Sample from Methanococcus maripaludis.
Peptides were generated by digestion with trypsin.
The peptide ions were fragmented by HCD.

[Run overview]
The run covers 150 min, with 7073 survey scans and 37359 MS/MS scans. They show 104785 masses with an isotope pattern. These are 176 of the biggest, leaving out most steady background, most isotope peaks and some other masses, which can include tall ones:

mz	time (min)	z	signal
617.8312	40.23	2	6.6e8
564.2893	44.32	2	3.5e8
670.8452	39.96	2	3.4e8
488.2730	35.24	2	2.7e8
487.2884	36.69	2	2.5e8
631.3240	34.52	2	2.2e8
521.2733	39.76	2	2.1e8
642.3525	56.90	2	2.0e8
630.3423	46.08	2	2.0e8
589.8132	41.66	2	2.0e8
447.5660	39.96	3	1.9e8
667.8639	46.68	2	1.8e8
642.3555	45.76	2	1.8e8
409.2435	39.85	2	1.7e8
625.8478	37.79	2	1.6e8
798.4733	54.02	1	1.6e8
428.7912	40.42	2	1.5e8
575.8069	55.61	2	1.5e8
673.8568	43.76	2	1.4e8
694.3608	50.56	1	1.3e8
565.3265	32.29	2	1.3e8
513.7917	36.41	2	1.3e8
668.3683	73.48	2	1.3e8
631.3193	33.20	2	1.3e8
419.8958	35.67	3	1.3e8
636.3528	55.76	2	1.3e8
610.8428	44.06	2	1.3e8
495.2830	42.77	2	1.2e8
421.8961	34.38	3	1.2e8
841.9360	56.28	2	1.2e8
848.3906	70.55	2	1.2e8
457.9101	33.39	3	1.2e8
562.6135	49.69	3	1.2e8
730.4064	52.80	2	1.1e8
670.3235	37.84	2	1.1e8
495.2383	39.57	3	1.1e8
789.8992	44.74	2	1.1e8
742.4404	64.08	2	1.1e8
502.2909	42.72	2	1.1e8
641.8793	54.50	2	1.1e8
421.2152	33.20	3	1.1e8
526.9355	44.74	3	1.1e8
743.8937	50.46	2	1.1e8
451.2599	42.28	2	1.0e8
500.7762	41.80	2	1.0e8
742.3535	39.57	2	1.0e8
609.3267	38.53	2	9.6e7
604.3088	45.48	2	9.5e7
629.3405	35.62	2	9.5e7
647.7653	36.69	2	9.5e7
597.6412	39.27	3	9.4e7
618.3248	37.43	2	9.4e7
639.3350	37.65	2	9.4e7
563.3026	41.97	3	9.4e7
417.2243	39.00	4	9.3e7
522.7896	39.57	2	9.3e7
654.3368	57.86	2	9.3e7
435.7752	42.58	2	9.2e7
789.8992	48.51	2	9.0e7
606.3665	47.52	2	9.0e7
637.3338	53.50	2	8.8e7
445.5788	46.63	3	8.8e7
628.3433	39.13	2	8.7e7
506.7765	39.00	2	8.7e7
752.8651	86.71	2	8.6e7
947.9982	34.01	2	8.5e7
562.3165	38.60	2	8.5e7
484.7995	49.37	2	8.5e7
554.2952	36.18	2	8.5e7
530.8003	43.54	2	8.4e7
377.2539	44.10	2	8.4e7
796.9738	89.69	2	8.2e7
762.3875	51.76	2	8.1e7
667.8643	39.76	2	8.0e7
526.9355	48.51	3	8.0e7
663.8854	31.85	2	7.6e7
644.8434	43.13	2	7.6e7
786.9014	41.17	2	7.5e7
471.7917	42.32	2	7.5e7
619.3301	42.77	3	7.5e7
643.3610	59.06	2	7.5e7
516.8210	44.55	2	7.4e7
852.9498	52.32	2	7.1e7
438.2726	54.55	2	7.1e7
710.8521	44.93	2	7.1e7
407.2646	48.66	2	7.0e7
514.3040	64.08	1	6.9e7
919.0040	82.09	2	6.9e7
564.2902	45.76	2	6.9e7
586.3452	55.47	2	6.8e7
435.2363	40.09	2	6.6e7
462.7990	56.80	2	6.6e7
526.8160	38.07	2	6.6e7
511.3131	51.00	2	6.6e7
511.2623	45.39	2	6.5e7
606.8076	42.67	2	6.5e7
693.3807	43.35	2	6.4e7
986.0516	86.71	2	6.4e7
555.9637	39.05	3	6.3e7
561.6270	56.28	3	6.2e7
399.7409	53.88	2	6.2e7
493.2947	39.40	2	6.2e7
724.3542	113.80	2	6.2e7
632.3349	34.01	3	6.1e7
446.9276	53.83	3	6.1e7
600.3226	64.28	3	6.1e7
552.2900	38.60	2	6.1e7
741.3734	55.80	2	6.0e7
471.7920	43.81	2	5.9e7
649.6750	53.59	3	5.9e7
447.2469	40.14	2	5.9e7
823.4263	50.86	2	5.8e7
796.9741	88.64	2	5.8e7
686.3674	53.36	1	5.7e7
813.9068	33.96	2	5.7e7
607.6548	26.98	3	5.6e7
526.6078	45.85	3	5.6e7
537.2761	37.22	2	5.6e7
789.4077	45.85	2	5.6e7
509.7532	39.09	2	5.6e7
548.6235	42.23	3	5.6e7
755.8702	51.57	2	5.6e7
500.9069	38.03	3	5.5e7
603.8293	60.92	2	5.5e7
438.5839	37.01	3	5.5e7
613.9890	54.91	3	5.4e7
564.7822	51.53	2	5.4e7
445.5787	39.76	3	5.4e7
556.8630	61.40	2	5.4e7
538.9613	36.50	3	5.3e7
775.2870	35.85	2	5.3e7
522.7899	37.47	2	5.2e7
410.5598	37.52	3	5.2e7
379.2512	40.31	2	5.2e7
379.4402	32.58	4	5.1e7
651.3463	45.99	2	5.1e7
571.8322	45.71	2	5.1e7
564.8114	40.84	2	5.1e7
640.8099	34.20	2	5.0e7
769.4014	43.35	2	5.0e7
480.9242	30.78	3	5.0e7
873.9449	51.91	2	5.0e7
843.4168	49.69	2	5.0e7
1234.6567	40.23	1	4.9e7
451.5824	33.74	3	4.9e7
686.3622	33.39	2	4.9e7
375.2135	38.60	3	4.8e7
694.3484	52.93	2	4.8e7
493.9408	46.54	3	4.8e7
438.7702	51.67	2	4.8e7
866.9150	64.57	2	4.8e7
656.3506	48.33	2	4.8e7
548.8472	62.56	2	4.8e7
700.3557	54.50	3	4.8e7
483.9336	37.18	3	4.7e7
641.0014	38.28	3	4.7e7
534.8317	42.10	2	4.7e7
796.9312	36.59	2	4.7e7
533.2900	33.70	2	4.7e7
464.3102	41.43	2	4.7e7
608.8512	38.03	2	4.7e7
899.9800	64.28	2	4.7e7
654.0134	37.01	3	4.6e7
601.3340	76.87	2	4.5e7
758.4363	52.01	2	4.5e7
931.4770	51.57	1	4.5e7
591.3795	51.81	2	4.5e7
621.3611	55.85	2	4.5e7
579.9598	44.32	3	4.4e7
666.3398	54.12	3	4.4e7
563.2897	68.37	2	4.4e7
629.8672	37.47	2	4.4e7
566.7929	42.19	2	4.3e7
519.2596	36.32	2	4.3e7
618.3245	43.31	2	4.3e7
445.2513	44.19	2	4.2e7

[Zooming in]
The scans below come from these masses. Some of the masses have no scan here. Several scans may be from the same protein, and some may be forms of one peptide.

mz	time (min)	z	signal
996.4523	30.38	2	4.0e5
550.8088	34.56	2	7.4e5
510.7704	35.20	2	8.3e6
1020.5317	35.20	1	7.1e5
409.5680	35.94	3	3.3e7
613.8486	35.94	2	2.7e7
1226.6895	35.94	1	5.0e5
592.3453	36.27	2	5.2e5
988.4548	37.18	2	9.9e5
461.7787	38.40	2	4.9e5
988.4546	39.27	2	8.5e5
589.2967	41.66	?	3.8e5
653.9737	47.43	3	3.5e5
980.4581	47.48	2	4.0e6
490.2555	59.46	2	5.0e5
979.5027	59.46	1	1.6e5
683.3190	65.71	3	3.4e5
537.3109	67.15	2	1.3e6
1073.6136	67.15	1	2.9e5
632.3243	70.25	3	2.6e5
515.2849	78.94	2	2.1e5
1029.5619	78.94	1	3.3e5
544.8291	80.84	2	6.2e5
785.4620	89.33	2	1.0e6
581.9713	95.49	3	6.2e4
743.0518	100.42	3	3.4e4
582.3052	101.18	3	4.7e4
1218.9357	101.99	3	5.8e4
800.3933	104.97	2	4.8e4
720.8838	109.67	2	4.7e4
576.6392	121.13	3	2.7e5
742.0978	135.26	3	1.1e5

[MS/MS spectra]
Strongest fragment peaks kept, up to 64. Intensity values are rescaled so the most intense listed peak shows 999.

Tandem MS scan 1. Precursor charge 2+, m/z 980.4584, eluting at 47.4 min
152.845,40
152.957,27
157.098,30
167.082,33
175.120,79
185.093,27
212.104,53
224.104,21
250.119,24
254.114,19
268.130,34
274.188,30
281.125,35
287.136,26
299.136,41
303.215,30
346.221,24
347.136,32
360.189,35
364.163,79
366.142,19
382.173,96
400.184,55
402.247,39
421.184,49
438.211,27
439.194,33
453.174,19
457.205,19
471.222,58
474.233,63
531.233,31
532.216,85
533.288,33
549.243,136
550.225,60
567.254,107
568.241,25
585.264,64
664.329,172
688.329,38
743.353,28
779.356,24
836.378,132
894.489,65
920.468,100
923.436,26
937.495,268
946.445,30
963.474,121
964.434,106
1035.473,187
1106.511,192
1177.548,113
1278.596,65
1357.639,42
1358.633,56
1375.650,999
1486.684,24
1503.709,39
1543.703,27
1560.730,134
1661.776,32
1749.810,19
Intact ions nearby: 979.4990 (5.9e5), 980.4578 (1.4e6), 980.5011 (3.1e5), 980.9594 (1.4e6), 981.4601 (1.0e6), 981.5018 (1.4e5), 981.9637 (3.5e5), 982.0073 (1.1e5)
Sequence: GGPSTGQPTAAAQGDMMQVR
ID confidence: firm
Runners-up: -
Peaks accounted for: y1 175.120, y2 274.188, y3 402.247, y4 533.288, y5 664.329, y6 779.356, y7 836.378, y8 964.434, y9 1035.473, y10 1106.511, y11 1177.548, y12 1278.596, y13 1375.650, y13 2+ 688.329, y14 1503.709, y15 1560.730, y16 1661.776, y18 2+ 923.436, b3 212.104, b4 299.136, b5 400.184, b6 457.205, b7 585.264, y13-H2O 1357.639, y13-NH3 1358.633, y14-NH3 1486.684, y14-H2O 2+ 743.353, y15-NH3 1543.703, b4-H2O 281.125, b5-H2O 382.173, b6-H2O 439.194, b7-H2O 567.254, b7-NH3 568.241, int PS-CO 157.098, int PS-H2O 167.082, int PS 185.093, int TGQ 287.136, int PSTGQ 471.222

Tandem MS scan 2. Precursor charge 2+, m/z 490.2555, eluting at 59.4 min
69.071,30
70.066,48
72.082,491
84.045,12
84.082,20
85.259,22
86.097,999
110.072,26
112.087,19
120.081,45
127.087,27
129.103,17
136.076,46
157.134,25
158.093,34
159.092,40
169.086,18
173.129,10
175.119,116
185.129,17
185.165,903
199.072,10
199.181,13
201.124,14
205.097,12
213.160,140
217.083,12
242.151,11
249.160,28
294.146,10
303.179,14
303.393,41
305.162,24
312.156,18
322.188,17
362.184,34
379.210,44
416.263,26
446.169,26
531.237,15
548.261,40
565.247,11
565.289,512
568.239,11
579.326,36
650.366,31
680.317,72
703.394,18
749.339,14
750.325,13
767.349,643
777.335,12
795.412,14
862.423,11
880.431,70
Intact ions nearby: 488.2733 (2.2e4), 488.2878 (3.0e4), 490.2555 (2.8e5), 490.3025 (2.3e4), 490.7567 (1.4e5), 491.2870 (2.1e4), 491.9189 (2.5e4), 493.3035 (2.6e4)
Sequence: VISDWGFR
ID confidence: firm
Runners-up: -
Peaks accounted for: y1 175.119, y2 322.188, y3 379.210, y4 565.289, y5 680.317, y6 767.349, y7 880.431, b2 213.160, y1-NH3 158.093, y2-NH3 305.162, y3-NH3 362.184, y4-NH3 548.261, y6-H2O 749.339, y6-NH3 750.325, y7-H2O 862.423, a2 185.165, int IS-CO 173.129, int IS 201.124, int GF 205.097, int SDWG 446.169, Imm-V 72.082, Imm-L/I 86.097, Imm-R-NH3 112.087, Imm-F 120.081, Imm-W 159.092

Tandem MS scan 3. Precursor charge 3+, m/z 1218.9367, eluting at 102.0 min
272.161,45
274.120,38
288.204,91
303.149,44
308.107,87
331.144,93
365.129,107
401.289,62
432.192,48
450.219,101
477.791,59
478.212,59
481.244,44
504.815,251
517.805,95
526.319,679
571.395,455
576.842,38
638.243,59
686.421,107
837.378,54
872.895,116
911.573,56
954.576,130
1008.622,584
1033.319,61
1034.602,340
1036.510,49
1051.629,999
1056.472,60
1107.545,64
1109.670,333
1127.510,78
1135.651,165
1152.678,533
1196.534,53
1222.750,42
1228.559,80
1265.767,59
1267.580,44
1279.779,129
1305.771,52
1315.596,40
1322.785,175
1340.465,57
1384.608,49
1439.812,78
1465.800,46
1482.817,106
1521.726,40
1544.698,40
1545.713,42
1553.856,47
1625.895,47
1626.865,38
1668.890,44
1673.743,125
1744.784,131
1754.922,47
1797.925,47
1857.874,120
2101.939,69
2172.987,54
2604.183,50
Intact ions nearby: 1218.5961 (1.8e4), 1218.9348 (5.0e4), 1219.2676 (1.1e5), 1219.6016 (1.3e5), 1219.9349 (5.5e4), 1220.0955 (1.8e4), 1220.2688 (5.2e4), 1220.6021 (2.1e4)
Sequence: no confident match

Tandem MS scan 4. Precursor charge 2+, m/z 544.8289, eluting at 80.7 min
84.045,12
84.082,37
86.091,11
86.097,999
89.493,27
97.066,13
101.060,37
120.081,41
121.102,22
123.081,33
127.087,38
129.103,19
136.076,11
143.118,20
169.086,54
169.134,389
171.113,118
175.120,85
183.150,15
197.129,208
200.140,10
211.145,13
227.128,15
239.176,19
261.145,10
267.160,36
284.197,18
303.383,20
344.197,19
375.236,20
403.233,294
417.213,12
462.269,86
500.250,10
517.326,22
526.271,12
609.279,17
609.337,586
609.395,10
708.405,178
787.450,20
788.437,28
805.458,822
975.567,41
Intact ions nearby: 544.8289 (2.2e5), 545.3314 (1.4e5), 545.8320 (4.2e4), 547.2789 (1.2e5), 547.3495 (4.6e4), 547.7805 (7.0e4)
Sequence: IGIPVFSSIR
ID confidence: firm
Runners-up: -
Peaks accounted for: y1 175.120, y3 375.236, y4 462.269, y5 609.337, y6 708.405, y7 805.458, y7 2+ 403.233, y9 975.567, b2 171.113, b3 284.197, y7-H2O 787.450, y7-NH3 788.437, a2 143.118, int PV-CO 169.134, int IP-CO 183.150, int PV 197.129, int IP 211.145, int PVF 344.197, Imm-L/I 86.097, Imm-F 120.081

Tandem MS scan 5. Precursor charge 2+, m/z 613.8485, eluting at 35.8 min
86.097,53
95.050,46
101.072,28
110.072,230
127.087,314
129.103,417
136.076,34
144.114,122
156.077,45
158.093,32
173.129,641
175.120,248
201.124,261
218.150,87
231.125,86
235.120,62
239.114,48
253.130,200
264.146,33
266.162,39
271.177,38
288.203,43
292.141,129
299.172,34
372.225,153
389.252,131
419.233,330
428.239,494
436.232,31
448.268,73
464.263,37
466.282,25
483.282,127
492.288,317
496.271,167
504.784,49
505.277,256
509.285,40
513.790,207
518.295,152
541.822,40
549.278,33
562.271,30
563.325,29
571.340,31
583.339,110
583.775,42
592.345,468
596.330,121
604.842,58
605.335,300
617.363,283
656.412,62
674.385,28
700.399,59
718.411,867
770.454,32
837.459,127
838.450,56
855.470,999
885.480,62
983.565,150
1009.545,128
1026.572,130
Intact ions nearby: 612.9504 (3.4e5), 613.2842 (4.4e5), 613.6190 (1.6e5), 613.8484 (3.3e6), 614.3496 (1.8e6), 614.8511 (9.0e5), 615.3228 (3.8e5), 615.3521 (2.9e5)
Sequence: TVK[+43.0058]HTVETLR
ID confidence: good
Runners-up: -
Peaks accounted for: y1 175.120, y2 288.203, y3 389.252, y4 518.295, y5 617.363, y6 718.411, y7 855.470, y7 2+ 428.239, y8 1026.572, y8 2+ 513.790, y9 2+ 563.325, b2 201.124, b3 372.225, b4 509.285, b7 838.450, y1-NH3 158.093, y2-NH3 271.177, y6-H2O 700.399, y7-H2O 837.459, y7-H2O 2+ 419.233, y8-NH3 1009.545, y8-H2O 2+ 504.784, y8-NH3 2+ 505.277, a2 173.129, parent-H2O 2+ 604.842, parent-NH3 2+ 605.335, int HT 239.114, Imm-L/I 86.097, Imm-H 110.072

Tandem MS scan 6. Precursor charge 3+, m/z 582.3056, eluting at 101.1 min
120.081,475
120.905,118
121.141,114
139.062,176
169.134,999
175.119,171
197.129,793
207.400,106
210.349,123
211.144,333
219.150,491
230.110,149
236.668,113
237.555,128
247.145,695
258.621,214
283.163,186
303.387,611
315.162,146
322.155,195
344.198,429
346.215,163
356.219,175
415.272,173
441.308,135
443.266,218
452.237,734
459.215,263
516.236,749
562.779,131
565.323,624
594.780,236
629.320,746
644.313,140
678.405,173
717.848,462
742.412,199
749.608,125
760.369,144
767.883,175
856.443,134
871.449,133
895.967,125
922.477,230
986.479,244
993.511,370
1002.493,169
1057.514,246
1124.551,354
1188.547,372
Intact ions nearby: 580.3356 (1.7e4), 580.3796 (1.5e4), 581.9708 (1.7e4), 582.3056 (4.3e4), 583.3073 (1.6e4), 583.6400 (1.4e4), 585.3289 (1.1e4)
Sequence: IPVFVMADEILGHM[+15.9949]R isolated at M+1
ID confidence: firm
Runners-up: -
Peaks accounted for: y1 175.119, y2 322.155, y3 459.215, y3 2+ 230.110, y4 516.236, y4 2+ 258.621, y5 629.320, y5 2+ 315.162, y6 742.412, y7 871.449, y8 986.479, y9 1057.514, y10 1188.547, y10 2+ 594.780, y11 2+ 644.313, y12 2+ 717.848, b2 211.144, b9 1002.493, y4-CH4SO 452.237, y5-CH4SO 565.323, y5-CH4SO 2+ 283.163, y6-CH4SO 678.405, y8-CH4SO 922.477, y9-CH4SO 993.511, y10-CH4SO 1124.551, y10-CH4SO 2+ 562.779, int PVF 344.198, int VFV 346.215, int EIL 356.219, int PVFV 443.266, Imm-F 120.081

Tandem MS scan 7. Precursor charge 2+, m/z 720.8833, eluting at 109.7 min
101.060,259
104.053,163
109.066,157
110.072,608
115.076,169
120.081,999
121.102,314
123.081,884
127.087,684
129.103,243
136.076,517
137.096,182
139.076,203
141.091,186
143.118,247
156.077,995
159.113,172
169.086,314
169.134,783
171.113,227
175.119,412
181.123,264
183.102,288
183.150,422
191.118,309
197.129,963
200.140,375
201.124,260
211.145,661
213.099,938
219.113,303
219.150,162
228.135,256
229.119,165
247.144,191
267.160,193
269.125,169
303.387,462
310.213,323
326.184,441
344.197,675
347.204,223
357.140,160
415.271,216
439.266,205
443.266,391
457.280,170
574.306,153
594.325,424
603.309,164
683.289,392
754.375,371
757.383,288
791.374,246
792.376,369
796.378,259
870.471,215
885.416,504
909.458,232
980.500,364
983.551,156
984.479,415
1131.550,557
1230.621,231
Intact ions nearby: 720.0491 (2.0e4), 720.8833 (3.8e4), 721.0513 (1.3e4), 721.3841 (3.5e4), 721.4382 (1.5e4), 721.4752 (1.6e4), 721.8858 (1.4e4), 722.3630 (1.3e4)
Sequence: IPVFVMADEILGH
ID confidence: firm
Runners-up: -
Peaks accounted for: y1 156.077, y2 213.099, y3 326.184, y4 439.266, y7 754.375, y8 885.416, y9 984.479, y10 1131.550, y11 1230.621, b2 211.145, b3 310.213, b4 457.280, a2 183.150, int PVF 344.197, int PVFV 443.266, int PVFVM 574.306, Imm-M 104.053, Imm-H 110.072, Imm-F 120.081

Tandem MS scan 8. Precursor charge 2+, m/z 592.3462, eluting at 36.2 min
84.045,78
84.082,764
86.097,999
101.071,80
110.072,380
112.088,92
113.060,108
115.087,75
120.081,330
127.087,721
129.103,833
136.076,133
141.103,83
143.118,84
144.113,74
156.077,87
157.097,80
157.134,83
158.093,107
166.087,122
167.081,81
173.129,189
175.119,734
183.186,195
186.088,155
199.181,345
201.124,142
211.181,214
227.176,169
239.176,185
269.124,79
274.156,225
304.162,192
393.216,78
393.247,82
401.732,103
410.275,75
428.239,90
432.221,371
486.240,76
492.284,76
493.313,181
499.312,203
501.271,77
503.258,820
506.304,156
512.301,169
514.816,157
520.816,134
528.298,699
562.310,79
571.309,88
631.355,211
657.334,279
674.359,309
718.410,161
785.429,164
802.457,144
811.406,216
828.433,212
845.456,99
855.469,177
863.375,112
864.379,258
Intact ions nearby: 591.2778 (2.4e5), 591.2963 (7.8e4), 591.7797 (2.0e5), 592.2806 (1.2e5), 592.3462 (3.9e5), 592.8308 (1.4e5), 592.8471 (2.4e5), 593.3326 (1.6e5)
Relative to scan 5, the neutral mass is about 43.00 Da lighter. Recurring here: scan 5's b2, y1, y6, y7 and y7 2+. Moved by the same mass, divided by the ion's charge: that scan's y8 2+ to 492.284.
Sequence: TVKHTVETLR
ID confidence: fair
Runners-up: -
Peaks accounted for: y1 175.119, y6 718.410, y7 855.469, y7 2+ 428.239, y8 2+ 492.284, b2 201.124, y1-NH3 158.093, y4-NH3 501.271, a2 173.129, Imm-E-H2O 84.045, Imm-K-NH3 84.082, Imm-L/I 86.097, Imm-H 110.072, Imm-R-NH3 112.088

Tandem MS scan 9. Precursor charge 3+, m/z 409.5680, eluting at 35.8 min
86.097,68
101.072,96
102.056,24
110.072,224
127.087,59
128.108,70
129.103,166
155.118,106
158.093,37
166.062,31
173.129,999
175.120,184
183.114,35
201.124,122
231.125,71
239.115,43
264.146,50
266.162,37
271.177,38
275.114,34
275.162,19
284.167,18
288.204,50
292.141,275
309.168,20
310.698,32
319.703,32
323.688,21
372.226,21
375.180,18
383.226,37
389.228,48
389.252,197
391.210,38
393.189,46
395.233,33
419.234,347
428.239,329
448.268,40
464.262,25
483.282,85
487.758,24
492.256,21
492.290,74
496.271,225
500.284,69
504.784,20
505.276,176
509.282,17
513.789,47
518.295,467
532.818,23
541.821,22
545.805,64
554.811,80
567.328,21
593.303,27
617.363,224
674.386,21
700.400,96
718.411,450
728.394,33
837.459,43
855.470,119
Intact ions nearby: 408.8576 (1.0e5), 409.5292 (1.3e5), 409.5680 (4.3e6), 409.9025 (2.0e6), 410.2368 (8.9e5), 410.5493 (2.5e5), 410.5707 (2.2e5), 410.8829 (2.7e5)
Same neutral mass as scan 5, in a different charge state and at about the same time. Recurring here: that scan's y2, y3, y4, y5, y6, y7, y7 2+ and y8 2+.
Sequence: TVK[+43.0058]HTVETLR
ID confidence: good
Runners-up: -
Peaks accounted for: y1 175.120, y2 288.204, y3 389.252, y4 518.295, y5 617.363, y6 718.411, y7 855.470, y7 2+ 428.239, y8 2+ 513.789, b2 201.124, b3 372.226, b4 509.282, y1-NH3 158.093, y2-NH3 271.177, y4-H2O 500.284, y6-H2O 700.400, y7-H2O 837.459, y7-H2O 2+ 419.234, y8-H2O 2+ 504.784, y8-NH3 2+ 505.276, y9-NH3 2+ 554.811, b2-H2O 183.114, b4-NH3 492.256, b5-NH3 593.303, a2 173.129, int HT 239.115, int K[+43.0058]H 309.168, Imm-L/I 86.097, Imm-E 102.056, Imm-H 110.072

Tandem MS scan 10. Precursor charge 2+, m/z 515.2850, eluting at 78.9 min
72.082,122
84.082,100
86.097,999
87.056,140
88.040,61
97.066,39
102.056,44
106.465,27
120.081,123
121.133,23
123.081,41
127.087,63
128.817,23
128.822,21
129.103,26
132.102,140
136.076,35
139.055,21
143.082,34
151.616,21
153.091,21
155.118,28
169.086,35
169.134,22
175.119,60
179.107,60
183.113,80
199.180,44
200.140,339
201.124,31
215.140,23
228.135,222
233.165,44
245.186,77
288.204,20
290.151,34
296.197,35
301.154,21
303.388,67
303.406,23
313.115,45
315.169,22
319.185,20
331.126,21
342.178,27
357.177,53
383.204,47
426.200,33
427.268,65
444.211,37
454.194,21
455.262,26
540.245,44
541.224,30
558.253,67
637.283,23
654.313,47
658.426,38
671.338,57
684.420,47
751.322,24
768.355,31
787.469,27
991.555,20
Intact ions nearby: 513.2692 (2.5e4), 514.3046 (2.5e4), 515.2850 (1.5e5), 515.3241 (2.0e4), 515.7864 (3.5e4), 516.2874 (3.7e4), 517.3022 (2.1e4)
Sequence: NLESNLNLI
ID confidence: firm
Runners-up: -
Peaks accounted for: y1 132.102, y2 245.186, b2 228.135, b3 357.177, b4 444.211, b5 558.253, b6 671.338, b4-H2O 426.200, b5-H2O 540.245, b5-NH3 541.224, b6-NH3 654.313, b7-NH3 768.355, a1 87.056, a2 200.140, int ESN-H2O 313.115, int SNL 315.169, int ESN 331.126, int NLN 342.178, int NLNL 455.262, Imm-L/I 86.097, Imm-E 102.056

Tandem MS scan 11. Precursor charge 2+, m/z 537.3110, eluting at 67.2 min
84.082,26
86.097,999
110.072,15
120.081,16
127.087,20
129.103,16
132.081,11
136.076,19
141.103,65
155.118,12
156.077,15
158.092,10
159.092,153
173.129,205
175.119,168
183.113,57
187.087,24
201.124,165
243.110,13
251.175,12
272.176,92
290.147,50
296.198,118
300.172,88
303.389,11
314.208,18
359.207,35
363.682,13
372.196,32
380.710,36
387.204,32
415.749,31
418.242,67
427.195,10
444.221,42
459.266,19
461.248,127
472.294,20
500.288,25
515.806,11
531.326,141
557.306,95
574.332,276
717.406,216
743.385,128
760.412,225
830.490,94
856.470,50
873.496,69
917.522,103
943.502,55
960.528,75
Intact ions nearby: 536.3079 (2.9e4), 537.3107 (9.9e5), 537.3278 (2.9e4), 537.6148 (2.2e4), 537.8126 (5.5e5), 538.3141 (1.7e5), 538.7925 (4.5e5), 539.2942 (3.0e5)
Sequence: ISLWIK[+43.0058]DR
ID confidence: good
Runners-up: -
Peaks accounted for: y1 175.119, y2 290.147, y3 461.248, y4 574.332, y5 760.412, y5 2+ 380.710, y6 873.496, y7 960.528, b2 201.124, b3 314.208, b4 500.288, y1-NH3 158.092, y3-NH3 444.221, y4-NH3 557.306, y5-NH3 743.385, y5-NH3 2+ 372.196, y6-NH3 856.470, y7-NH3 943.502, b2-H2O 183.113, b3-H2O 296.198, a2 173.129, a4 472.294, int LW-CO 272.176, int LW 300.172, int SLW 387.204, Imm-L/I 86.097, Imm-W 159.092

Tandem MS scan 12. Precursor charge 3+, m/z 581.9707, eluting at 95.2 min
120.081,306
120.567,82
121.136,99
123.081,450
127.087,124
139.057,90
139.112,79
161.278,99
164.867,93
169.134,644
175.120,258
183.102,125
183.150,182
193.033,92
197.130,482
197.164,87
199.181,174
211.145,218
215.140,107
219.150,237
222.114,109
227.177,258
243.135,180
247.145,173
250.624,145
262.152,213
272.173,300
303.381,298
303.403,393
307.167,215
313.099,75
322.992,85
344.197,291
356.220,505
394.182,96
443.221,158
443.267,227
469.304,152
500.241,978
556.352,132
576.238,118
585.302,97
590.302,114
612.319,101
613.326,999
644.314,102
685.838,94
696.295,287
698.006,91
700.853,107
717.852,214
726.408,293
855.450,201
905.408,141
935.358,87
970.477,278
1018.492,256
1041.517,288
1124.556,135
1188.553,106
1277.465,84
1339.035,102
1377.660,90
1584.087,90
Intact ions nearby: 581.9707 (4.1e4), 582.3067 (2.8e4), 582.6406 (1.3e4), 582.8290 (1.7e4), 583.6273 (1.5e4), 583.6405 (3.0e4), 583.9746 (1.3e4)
Sequence: IPVFVM[+15.9949]ADEILGHMR
ID confidence: firm
Runners-up: -
Peaks accounted for: y1 175.120, y3 443.221, y3 2+ 222.114, y4 500.241, y4 2+ 250.624, y5 613.326, y5 2+ 307.167, y6 726.408, y7 855.450, y8 970.477, y9 1041.517, y10 1188.553, y11 2+ 644.314, y12 2+ 717.852, b2 211.145, b5 556.352, b9 1018.492, y10-CH4SO 1124.556, y11-CH4SO 2+ 612.319, a2 183.150, int PV-CO 169.134, int PV 197.130, int IL-CO 199.181, int EI-CO 215.140, int VF-CO 219.150, int IL 227.177, int EI 243.135, int VF 247.145, int PVF 344.197, int EIL 356.220, int FVM[+15.9949] 394.182, int PVFV 443.267, int PVFVM[+15.9949] 590.302, Imm-F 120.081

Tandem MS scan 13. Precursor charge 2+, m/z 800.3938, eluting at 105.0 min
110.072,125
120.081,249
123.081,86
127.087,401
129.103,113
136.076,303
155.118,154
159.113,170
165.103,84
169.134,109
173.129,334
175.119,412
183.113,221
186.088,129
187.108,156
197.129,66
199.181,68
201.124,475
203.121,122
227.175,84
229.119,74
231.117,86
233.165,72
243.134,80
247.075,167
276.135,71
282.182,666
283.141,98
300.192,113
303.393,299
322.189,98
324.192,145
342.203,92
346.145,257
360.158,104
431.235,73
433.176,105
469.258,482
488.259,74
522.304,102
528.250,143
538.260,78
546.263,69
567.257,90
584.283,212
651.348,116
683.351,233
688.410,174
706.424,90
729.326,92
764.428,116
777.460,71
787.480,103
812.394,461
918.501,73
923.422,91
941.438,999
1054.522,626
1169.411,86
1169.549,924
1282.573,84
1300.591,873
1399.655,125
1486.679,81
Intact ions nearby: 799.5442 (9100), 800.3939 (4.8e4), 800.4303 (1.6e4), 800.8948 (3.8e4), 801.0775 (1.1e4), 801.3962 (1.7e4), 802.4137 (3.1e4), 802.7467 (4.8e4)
Sequence: LSVMDIEEVDFFR
ID confidence: firm
Runners-up: -
Peaks accounted for: y1 175.119, y2 322.189, y3 469.258, y4 584.283, y5 683.351, y6 812.394, y7 941.438, y8 1054.522, y9 1169.549, y10 1300.591, y11 1399.655, y12 1486.679, b2 201.124, b3 300.192, b4 431.235, b5 546.263, y4-NH3 567.257, y7-H2O 923.422, y10-H2O 1282.573, b2-H2O 183.113, b3-H2O 282.182, b5-H2O 528.250, a2 173.129, int SV-CO 159.113, int SV 187.108, int VM-CO 203.121, int DI 229.119, int VM 231.117, int IE 243.134, int MD 247.075, int VMD 346.145, int MDI 360.158, int SVMD 433.176, Imm-F 120.081

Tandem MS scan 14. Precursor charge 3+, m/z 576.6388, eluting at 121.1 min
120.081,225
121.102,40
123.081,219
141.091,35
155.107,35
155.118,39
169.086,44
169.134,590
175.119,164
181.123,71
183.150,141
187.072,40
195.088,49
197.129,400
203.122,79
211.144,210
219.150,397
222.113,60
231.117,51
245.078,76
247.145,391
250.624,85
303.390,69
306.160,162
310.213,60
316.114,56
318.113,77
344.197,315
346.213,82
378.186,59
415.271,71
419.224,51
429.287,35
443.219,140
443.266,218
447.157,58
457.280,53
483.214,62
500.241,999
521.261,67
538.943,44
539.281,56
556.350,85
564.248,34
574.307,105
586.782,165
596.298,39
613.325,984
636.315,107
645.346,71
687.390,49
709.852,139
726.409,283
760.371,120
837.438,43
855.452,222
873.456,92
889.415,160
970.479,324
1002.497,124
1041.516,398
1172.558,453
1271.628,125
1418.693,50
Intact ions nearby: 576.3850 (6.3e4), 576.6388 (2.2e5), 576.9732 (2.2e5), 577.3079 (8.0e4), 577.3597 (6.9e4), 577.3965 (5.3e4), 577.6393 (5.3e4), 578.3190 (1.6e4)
Relative to scan 12, this peptide measures about 16.00 Da lighter. Recurring here: scan 12's y3 2+, y4, y4 2+, y5, y6, y7, y8 and y9. Moved by the same mass, divided by the ion's charge: that scan's b9 to 1002.497, y10 to 1172.558, y11 2+ to 636.315, y12 2+ to 709.852.
Sequence: IPVFVMADEILGHMR
ID confidence: firm
Runners-up: -
Peaks accounted for: y1 175.119, y2 306.160, y3 443.219, y3 2+ 222.113, y4 500.241, y4 2+ 250.624, y5 613.325, y6 726.409, y7 855.452, y8 970.479, y9 1041.516, y9 2+ 521.261, y10 1172.558, y10 2+ 586.782, y11 1271.628, y11 2+ 636.315, y12 1418.693, y12 2+ 709.852, y14 3+ 538.943, b2 211.144, b3 310.213, b4 457.280, b5 556.350, b6 687.390, b8 873.456, b9 1002.497, y4-NH3 483.214, y5-NH3 596.298, y7-H2O 837.438, y7-H2O 2+ 419.224, a2 183.150, a4 429.287, int PV-CO 169.134, int AD 187.072, int GH 195.088, int PV 197.129, int VM-CO 203.122, int VF-CO 219.150, int VM 231.117, int DE 245.078, int VF 247.145, int ADE 316.114, int MAD 318.113, int PVF 344.197, int VFV 346.213, int FVM 378.186, int PVFV 443.266, int MADE 447.157, int PVFVM 574.307, int PVFVMA 645.346, Imm-F 120.081, y14 3+ isotope 539.281

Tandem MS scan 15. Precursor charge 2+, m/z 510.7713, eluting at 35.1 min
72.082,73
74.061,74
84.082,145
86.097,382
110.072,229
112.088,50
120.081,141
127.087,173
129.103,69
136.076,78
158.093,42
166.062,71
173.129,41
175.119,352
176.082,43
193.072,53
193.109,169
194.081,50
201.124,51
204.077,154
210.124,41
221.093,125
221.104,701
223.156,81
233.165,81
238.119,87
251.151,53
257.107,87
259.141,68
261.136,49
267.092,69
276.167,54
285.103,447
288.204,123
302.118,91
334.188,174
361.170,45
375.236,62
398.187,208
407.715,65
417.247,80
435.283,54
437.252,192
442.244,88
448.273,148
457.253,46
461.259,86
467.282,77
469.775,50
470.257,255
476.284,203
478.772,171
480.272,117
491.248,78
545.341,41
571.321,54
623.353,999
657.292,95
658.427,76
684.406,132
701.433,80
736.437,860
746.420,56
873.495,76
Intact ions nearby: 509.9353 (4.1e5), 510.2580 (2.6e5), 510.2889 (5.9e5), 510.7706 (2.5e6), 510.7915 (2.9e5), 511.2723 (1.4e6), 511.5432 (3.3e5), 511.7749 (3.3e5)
Sequence: M[+15.9949]HIFTVTR
ID confidence: firm
Runners-up: -
Peaks accounted for: y1 175.119, y2 276.167, y3 375.236, y4 476.284, y5 623.353, y6 736.437, y7 873.495, y7 2+ 437.252, b2 285.103, b3 398.187, y1-NH3 158.093, y2-NH3 259.141, b2-CH4SO 221.104, b2-H2O 267.092, b3-CH4SO 334.188, a2 257.107, parent-CH4SO 2+ 478.772, int TV-CO 173.129, int TV 201.124, int HI-CO 223.156, int HI 251.151, Imm-V 72.082, Imm-T 74.061, Imm-L/I 86.097, Imm-H 110.072, Imm-R-NH3 112.088, Imm-F 120.081

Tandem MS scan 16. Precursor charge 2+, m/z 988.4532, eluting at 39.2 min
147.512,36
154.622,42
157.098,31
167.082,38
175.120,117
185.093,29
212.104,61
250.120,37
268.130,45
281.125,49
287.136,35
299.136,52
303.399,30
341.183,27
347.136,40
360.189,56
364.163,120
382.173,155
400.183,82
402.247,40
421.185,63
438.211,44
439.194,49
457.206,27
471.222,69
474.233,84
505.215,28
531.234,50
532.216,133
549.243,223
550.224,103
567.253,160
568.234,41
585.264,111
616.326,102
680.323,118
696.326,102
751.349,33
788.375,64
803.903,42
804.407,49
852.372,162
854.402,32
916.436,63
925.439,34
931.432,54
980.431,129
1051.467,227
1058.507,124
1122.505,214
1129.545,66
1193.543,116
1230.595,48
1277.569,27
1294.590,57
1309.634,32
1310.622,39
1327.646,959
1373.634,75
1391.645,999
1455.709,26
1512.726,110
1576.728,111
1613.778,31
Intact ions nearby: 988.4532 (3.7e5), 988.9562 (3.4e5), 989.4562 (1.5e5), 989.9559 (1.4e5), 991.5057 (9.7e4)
Against scan 1, the neutral mass is about 15.99 Da heavier. Shared peaks include that scan's b3, b4, b5, b6, b7, y1 and y3. Shifted by that mass: that scan's y5 to 680.323, y7 to 852.372, y8 to 980.431, y9 to 1051.467, y10 to 1122.505.
Sequence: GGPSTGQPTAAAQGDMM[+15.9949]QVR
ID confidence: tentative
Runners-up: GGPSTGQPTAAAQGDM[+15.9949]MQVR (tentative)
These differ only in where the modification sits.
Peaks accounted for, taking the likeliest candidate: y1 175.120, y3 402.247, y5 680.323, y7 852.372, y8 980.431, y9 1051.467, y10 1122.505, y11 1193.543, y12 1294.590, y13 1391.645, y13 2+ 696.326, y15 1576.728, y18 2+ 931.432, b3 212.104, b4 299.136, b5 400.183, b6 457.206, b7 585.264, b10 854.402, b11 925.439, y5-CH4SO 616.326, y7-CH4SO 788.375, y8-CH4SO 916.436, y10-CH4SO 1058.507, y11-CH4SO 1129.545, y12-CH4SO 1230.595, y12-NH3 1277.569, y13-CH4SO 1327.646, y13-H2O 1373.634, y14-CH4SO 1455.709, y14-H2O 2+ 751.349, y15-CH4SO 1512.726, y16-CH4SO 1613.778, b4-H2O 281.125, b5-H2O 382.173, b6-H2O 439.194, b7-H2O 567.253, b7-NH3 568.234, int PS-CO 157.098, int PS-H2O 167.082, int PS 185.093, int TGQ 287.136, int PTAA 341.183, int PSTGQ 471.222

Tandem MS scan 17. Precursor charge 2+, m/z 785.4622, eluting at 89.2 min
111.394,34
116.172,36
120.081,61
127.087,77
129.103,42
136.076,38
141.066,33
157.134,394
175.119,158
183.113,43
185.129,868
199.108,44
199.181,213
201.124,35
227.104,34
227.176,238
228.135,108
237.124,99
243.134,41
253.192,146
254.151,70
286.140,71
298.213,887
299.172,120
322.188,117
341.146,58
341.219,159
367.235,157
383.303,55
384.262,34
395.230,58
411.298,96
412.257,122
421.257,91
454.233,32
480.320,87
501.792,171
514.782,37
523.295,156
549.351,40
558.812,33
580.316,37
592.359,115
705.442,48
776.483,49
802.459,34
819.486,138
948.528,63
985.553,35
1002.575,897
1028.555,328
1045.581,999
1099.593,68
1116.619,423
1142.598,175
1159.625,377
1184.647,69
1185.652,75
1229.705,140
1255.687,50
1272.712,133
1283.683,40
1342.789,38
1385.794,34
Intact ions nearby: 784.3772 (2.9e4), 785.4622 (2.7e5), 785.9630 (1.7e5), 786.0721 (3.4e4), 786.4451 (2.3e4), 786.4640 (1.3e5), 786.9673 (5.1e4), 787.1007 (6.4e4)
Sequence: AILLNPENIK[+43.0058]VFR
ID confidence: good
Runners-up: -
Peaks accounted for: y1 175.119, y2 322.188, y3 421.257, y4 592.359, y5 705.442, y6 819.486, y7 948.528, y8 1045.581, y8 2+ 523.295, y9 1159.625, y9 2+ 580.316, y10 1272.712, y11 1385.794, b2 185.129, b3 298.213, b4 411.298, y6-NH3 802.459, y8-NH3 1028.555, y8-NH3 2+ 514.782, y9-NH3 1142.598, y10-NH3 1255.687, a2 157.134, a4 383.303, int PE-CO 199.108, int IL-CO 199.181, int PE 227.104, int IL 227.176, int LN 228.135, int NPE 341.146, int LLN 341.219, int IK[+43.0058]V 384.262, int LNPE 454.233, Imm-F 120.081

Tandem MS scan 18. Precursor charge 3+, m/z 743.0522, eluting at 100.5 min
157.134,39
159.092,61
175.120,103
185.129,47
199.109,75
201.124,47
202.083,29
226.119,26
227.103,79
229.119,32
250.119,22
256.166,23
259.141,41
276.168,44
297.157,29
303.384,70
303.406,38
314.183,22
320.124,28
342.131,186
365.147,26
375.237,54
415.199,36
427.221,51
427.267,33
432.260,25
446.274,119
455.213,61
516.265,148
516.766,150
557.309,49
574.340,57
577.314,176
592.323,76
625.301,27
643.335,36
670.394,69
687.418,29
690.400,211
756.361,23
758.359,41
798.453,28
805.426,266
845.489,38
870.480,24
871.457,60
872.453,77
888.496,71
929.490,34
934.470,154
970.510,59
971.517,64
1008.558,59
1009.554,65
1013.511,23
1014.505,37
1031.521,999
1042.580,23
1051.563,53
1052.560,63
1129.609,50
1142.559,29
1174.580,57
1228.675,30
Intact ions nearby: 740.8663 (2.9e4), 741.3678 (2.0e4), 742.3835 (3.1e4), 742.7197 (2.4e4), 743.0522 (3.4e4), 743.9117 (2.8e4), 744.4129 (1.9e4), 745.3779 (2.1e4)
Sequence: unassigned

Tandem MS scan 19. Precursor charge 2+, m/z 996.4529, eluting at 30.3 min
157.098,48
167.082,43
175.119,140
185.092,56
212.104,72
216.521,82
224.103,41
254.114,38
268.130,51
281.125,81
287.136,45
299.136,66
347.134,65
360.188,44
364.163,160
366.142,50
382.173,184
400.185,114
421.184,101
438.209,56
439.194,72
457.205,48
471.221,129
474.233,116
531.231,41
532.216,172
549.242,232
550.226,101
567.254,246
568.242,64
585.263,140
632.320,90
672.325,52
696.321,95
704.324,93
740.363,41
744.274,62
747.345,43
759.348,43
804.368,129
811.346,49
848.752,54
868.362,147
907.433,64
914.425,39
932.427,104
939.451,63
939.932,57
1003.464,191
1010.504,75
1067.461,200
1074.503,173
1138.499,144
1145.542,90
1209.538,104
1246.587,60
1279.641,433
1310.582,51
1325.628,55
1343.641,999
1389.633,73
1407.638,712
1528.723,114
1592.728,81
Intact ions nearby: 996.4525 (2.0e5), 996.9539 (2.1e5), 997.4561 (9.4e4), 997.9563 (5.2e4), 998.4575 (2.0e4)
Relative to scan 1, this peptide measures about 31.99 Da heavier. Recurring here: scan 1's b3, b4, b5, b6, b7 and y1. Shifted by that mass: that scan's y5 to 696.321, y6 to 811.346, y7 to 868.362, y9 to 1067.461, y10 to 1138.499.
Sequence: GGPSTGQPTAAAQGDM[+15.9949]M[+15.9949]QVR
ID confidence: firm
Runners-up: -
Peaks accounted for: y1 175.119, y5 696.321, y6 811.346, y7 868.362, y9 1067.461, y10 1138.499, y11 1209.538, y12 1310.582, y13 1407.638, y13 2+ 704.324, y15 1592.728, b3 212.104, b4 299.136, b5 400.185, b6 457.205, b7 585.263, y5-CH4SO 632.320, y6-CH4SO 747.345, y7-CH4SO 804.368, y8-CH4SO 932.427, y9-CH4SO 1003.464, y10-CH4SO 1074.503, y11-CH4SO 1145.542, y12-CH4SO 1246.587, y13-CH4SO 1343.641, y13-H2O 1389.633, y13-CH4SO 2+ 672.325, y14-H2O 2+ 759.348, y15-CH4SO 1528.723, b4-H2O 281.125, b5-H2O 382.173, b6-H2O 439.194, b7-H2O 567.254, b7-NH3 568.242, b11-H2O 907.433, int PS-CO 157.098, int PS-H2O 167.082, int PS 185.092, int TGQ 287.136, int PSTGQ 471.221

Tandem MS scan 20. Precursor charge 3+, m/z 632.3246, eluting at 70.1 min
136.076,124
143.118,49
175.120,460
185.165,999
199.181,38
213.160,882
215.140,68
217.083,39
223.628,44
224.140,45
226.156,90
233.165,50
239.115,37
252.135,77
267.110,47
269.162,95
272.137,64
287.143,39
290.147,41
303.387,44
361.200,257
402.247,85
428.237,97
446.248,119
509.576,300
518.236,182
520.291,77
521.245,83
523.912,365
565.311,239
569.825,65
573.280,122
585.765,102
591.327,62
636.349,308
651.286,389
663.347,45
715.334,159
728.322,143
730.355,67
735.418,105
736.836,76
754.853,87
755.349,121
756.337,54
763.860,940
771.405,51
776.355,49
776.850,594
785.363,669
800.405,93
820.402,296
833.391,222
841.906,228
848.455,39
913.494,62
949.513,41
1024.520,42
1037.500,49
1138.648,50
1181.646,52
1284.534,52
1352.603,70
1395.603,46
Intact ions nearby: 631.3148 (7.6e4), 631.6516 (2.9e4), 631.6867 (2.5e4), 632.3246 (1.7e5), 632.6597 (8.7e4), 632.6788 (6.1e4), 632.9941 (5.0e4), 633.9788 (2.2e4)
Sequence: VIIPK[+43.0058]MEMYSVDRDR
ID confidence: good
Runners-up: -
Peaks accounted for: y1 175.120, y2 290.147, y3 446.248, y3 2+ 223.628, y8 2+ 521.245, y9 2+ 585.765, y10 2+ 651.286, y11 2+ 736.836, y12 2+ 785.363, y12 3+ 523.912, y13 2+ 841.906, b2 213.160, y2-H2O 272.137, y3-H2O 428.237, y6-NH3 730.355, y10-NH3 1284.534, y11-NH3 2+ 728.322, y12-H2O 2+ 776.355, y12-NH3 2+ 776.850, y13-NH3 2+ 833.391, a2 185.165, int PK[+43.0058] 269.162, Imm-Y 136.076

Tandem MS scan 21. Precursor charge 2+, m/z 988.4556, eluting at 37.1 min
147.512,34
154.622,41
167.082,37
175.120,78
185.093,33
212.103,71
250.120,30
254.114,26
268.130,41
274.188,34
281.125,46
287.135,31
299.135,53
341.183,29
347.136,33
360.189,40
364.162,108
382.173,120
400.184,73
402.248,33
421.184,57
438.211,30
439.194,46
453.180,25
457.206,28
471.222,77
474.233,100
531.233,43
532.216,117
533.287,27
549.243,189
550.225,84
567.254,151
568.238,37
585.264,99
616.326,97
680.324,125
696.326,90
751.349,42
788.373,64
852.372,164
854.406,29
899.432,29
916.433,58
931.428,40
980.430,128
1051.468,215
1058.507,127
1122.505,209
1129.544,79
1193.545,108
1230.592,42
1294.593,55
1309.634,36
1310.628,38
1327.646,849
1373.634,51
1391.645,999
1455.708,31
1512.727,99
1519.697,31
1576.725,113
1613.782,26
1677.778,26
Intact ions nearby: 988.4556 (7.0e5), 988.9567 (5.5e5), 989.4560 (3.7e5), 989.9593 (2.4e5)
Relative to scan 19, the neutral mass is about 15.99 Da lighter. The peaks in common include scan 19's b3, b4, b5, b6, b7 and y1. Moved by the same mass: that scan's y5 to 680.324, y7 to 852.372, y9 to 1051.468, y10 to 1122.505, y11 to 1193.545.
Sequence: GGPSTGQPTAAAQGDM[+15.9949]MQVR
ID confidence: good
Runners-up: GGPSTGQPTAAAQGDMM[+15.9949]QVR (speculative)
These differ only in where the modification sits.
Peaks accounted for, taking the likeliest candidate: y1 175.120, y2 274.188, y3 402.248, y4 533.287, y5 680.324, y7 852.372, y8 980.430, y9 1051.468, y10 1122.505, y11 1193.545, y12 1294.593, y13 1391.645, y13 2+ 696.326, y14 1519.697, y15 1576.725, y16 1677.778, y18 2+ 931.428, b3 212.103, b4 299.135, b5 400.184, b6 457.206, b7 585.264, b10 854.406, y5-CH4SO 616.326, y7-CH4SO 788.373, y8-CH4SO 916.433, y10-CH4SO 1058.507, y11-CH4SO 1129.544, y12-CH4SO 1230.592, y13-CH4SO 1327.646, y13-H2O 1373.634, y14-CH4SO 1455.708, y14-H2O 2+ 751.349, y15-CH4SO 1512.727, y16-CH4SO 1613.782, y18-CH4SO 2+ 899.432, b4-H2O 281.125, b5-H2O 382.173, b6-H2O 439.194, b7-H2O 567.254, b7-NH3 568.238, int PS-H2O 167.082, int PS 185.093, int TGQ 287.135, int PTAA 341.183, int PSTGQ 471.222

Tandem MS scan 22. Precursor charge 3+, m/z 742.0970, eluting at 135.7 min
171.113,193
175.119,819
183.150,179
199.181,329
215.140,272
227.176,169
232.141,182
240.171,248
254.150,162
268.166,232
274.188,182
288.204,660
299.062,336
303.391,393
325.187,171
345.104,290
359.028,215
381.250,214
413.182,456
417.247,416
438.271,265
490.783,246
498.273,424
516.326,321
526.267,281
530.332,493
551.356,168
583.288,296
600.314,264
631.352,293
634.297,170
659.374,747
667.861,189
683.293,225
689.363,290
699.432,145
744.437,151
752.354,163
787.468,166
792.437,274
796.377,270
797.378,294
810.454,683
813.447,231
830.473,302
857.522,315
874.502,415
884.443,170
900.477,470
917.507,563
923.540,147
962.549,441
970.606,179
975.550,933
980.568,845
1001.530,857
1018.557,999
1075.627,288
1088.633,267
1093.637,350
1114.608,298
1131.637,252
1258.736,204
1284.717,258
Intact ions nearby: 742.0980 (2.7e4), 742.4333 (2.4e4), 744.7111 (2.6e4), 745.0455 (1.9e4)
Sequence: QPFGIGPIIGLITSK[+43.0058]ELEIR
ID confidence: good
Runners-up: -
Peaks accounted for: y1 175.119, y2 288.204, y3 417.247, y4 530.332, y5 659.374, y6 830.473, y7 917.507, y8 1018.557, y9 1131.637, b6 600.314, b8 810.454, b9 923.540, b10 980.568, b11 1093.637, y6-NH3 813.447, y7-NH3 900.477, y8-NH3 1001.530, y9-NH3 1114.608, y11-NH3 1284.717, b4-NH3 413.182, b5-NH3 526.267, b6-NH3 583.288, b8-H2O 792.437, b10-H2O 962.549, b11-H2O 1075.627, int GI 171.113, int II-CO 199.181, int IT 215.140, int II 227.176, int IGP 268.166, int GIGP 325.187, int IGPI 381.250

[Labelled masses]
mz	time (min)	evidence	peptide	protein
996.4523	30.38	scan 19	GGPSTGQPTAAAQGDM[+15.9949]M[+15.9949]QVR	2-oxoglutarate synthase subunit KorA (A0A2L1CAU3)
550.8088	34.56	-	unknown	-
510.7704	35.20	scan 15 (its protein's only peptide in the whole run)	M[+15.9949]HIFTVTR	Cupin domain protein (A0A2L1CC40) (rests on one peptide)
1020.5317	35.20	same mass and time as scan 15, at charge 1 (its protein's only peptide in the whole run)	M[+15.9949]HIFTVTR	Cupin domain protein (A0A2L1CC40) (rests on one peptide)
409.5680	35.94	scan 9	TVK[+43.0058]HTVETLR	2-oxoglutarate synthase subunit KorA (A0A2L1CAU3)
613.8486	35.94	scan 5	TVK[+43.0058]HTVETLR	2-oxoglutarate synthase subunit KorA (A0A2L1CAU3)
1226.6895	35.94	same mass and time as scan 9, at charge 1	TVK[+43.0058]HTVETLR	2-oxoglutarate synthase subunit KorA (A0A2L1CAU3)
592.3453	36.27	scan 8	TVKHTVETLR (uncertain)	2-oxoglutarate synthase subunit KorA (A0A2L1CAU3), if the peptide is right
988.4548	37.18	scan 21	GGPSTGQPTAAAQGDM[+15.9949]MQVR (site uncertain)	2-oxoglutarate synthase subunit KorA (A0A2L1CAU3)
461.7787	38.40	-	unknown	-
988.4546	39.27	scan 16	GGPSTGQPTAAAQGDMM[+15.9949]QVR (site uncertain)	2-oxoglutarate synthase subunit KorA (A0A2L1CAU3)
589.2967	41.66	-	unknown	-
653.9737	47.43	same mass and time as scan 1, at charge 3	GGPSTGQPTAAAQGDMMQVR	2-oxoglutarate synthase subunit KorA (A0A2L1CAU3)
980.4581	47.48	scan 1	GGPSTGQPTAAAQGDMMQVR	2-oxoglutarate synthase subunit KorA (A0A2L1CAU3)
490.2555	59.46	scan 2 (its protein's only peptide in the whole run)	VISDWGFR	Glycosyltransferase involved in cell wall biosynthesis (A0A7J9PEP6) (rests on one peptide)
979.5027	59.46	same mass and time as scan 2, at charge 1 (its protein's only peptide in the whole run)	VISDWGFR	Glycosyltransferase involved in cell wall biosynthesis (A0A7J9PEP6) (rests on one peptide)
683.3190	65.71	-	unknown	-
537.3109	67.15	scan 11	ISLWIK[+43.0058]DR	Ribosomal protein S12 methylthiotransferase accessory factor (A0A7J9RX85)
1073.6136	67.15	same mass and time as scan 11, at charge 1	ISLWIK[+43.0058]DR	Ribosomal protein S12 methylthiotransferase accessory factor (A0A7J9RX85)
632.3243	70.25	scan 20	VIIPK[+43.0058]MEMYSVDRDR	Ribosomal protein S12 methylthiotransferase accessory factor (A0A7J9RX85)
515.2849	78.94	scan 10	NLESNLNLI	Ribosomal protein S12 methylthiotransferase accessory factor (A0A7J9RX85)
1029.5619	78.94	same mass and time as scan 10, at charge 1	NLESNLNLI	Ribosomal protein S12 methylthiotransferase accessory factor (A0A7J9RX85)
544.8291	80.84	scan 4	IGIPVFSSIR	Ribosomal protein S12 methylthiotransferase accessory factor (A0A7J9RX85)
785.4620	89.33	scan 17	AILLNPENIK[+43.0058]VFR	Helix-turn-helix transcriptional regulator (A0A7J9S0Y7)
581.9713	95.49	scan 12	IPVFVM[+15.9949]ADEILGHMR	2-oxoglutarate synthase subunit KorA (A0A2L1CAU3)
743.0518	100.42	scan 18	unknown	-
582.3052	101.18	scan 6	IPVFVMADEILGHM[+15.9949]R isolated at M+1	2-oxoglutarate synthase subunit KorA (A0A2L1CAU3)
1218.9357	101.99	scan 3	unknown	-
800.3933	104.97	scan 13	LSVMDIEEVDFFR	Helix-turn-helix transcriptional regulator (A0A7J9S0Y7)
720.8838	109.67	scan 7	IPVFVMADEILGH	2-oxoglutarate synthase subunit KorA (A0A2L1CAU3)
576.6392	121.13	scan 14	IPVFVMADEILGHMR	2-oxoglutarate synthase subunit KorA (A0A2L1CAU3)
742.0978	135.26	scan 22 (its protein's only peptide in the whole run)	QPFGIGPIIGLITSK[+43.0058]ELEIR	atpC (rests on one peptide)

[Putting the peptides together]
- Scans 1, 5, 6, 7, 9, 12, 14, 16, 19 and 21: 4 peptides of 2-oxoglutarate synthase subunit KorA (korA_2, A0A2L1CAU3). These scans cover residues 121-140, 176-190 and 295-304 of its 376 residues. Scan 8 may belong here too.
- Scans 4, 10, 11 and 20: 4 peptides of Ribosomal protein S12 methylthiotransferase accessory factor (HNP93_000673, A0A7J9RX85). These scans cover residues 45-54, 366-388 and 392-400 of its 400 residues.
- Scans 13 and 17: 2 peptides of Helix-turn-helix transcriptional regulator (H0S71_03950, A0A7J9S0Y7). These scans cover residues 11-23 and 135-147 of its 212 residues.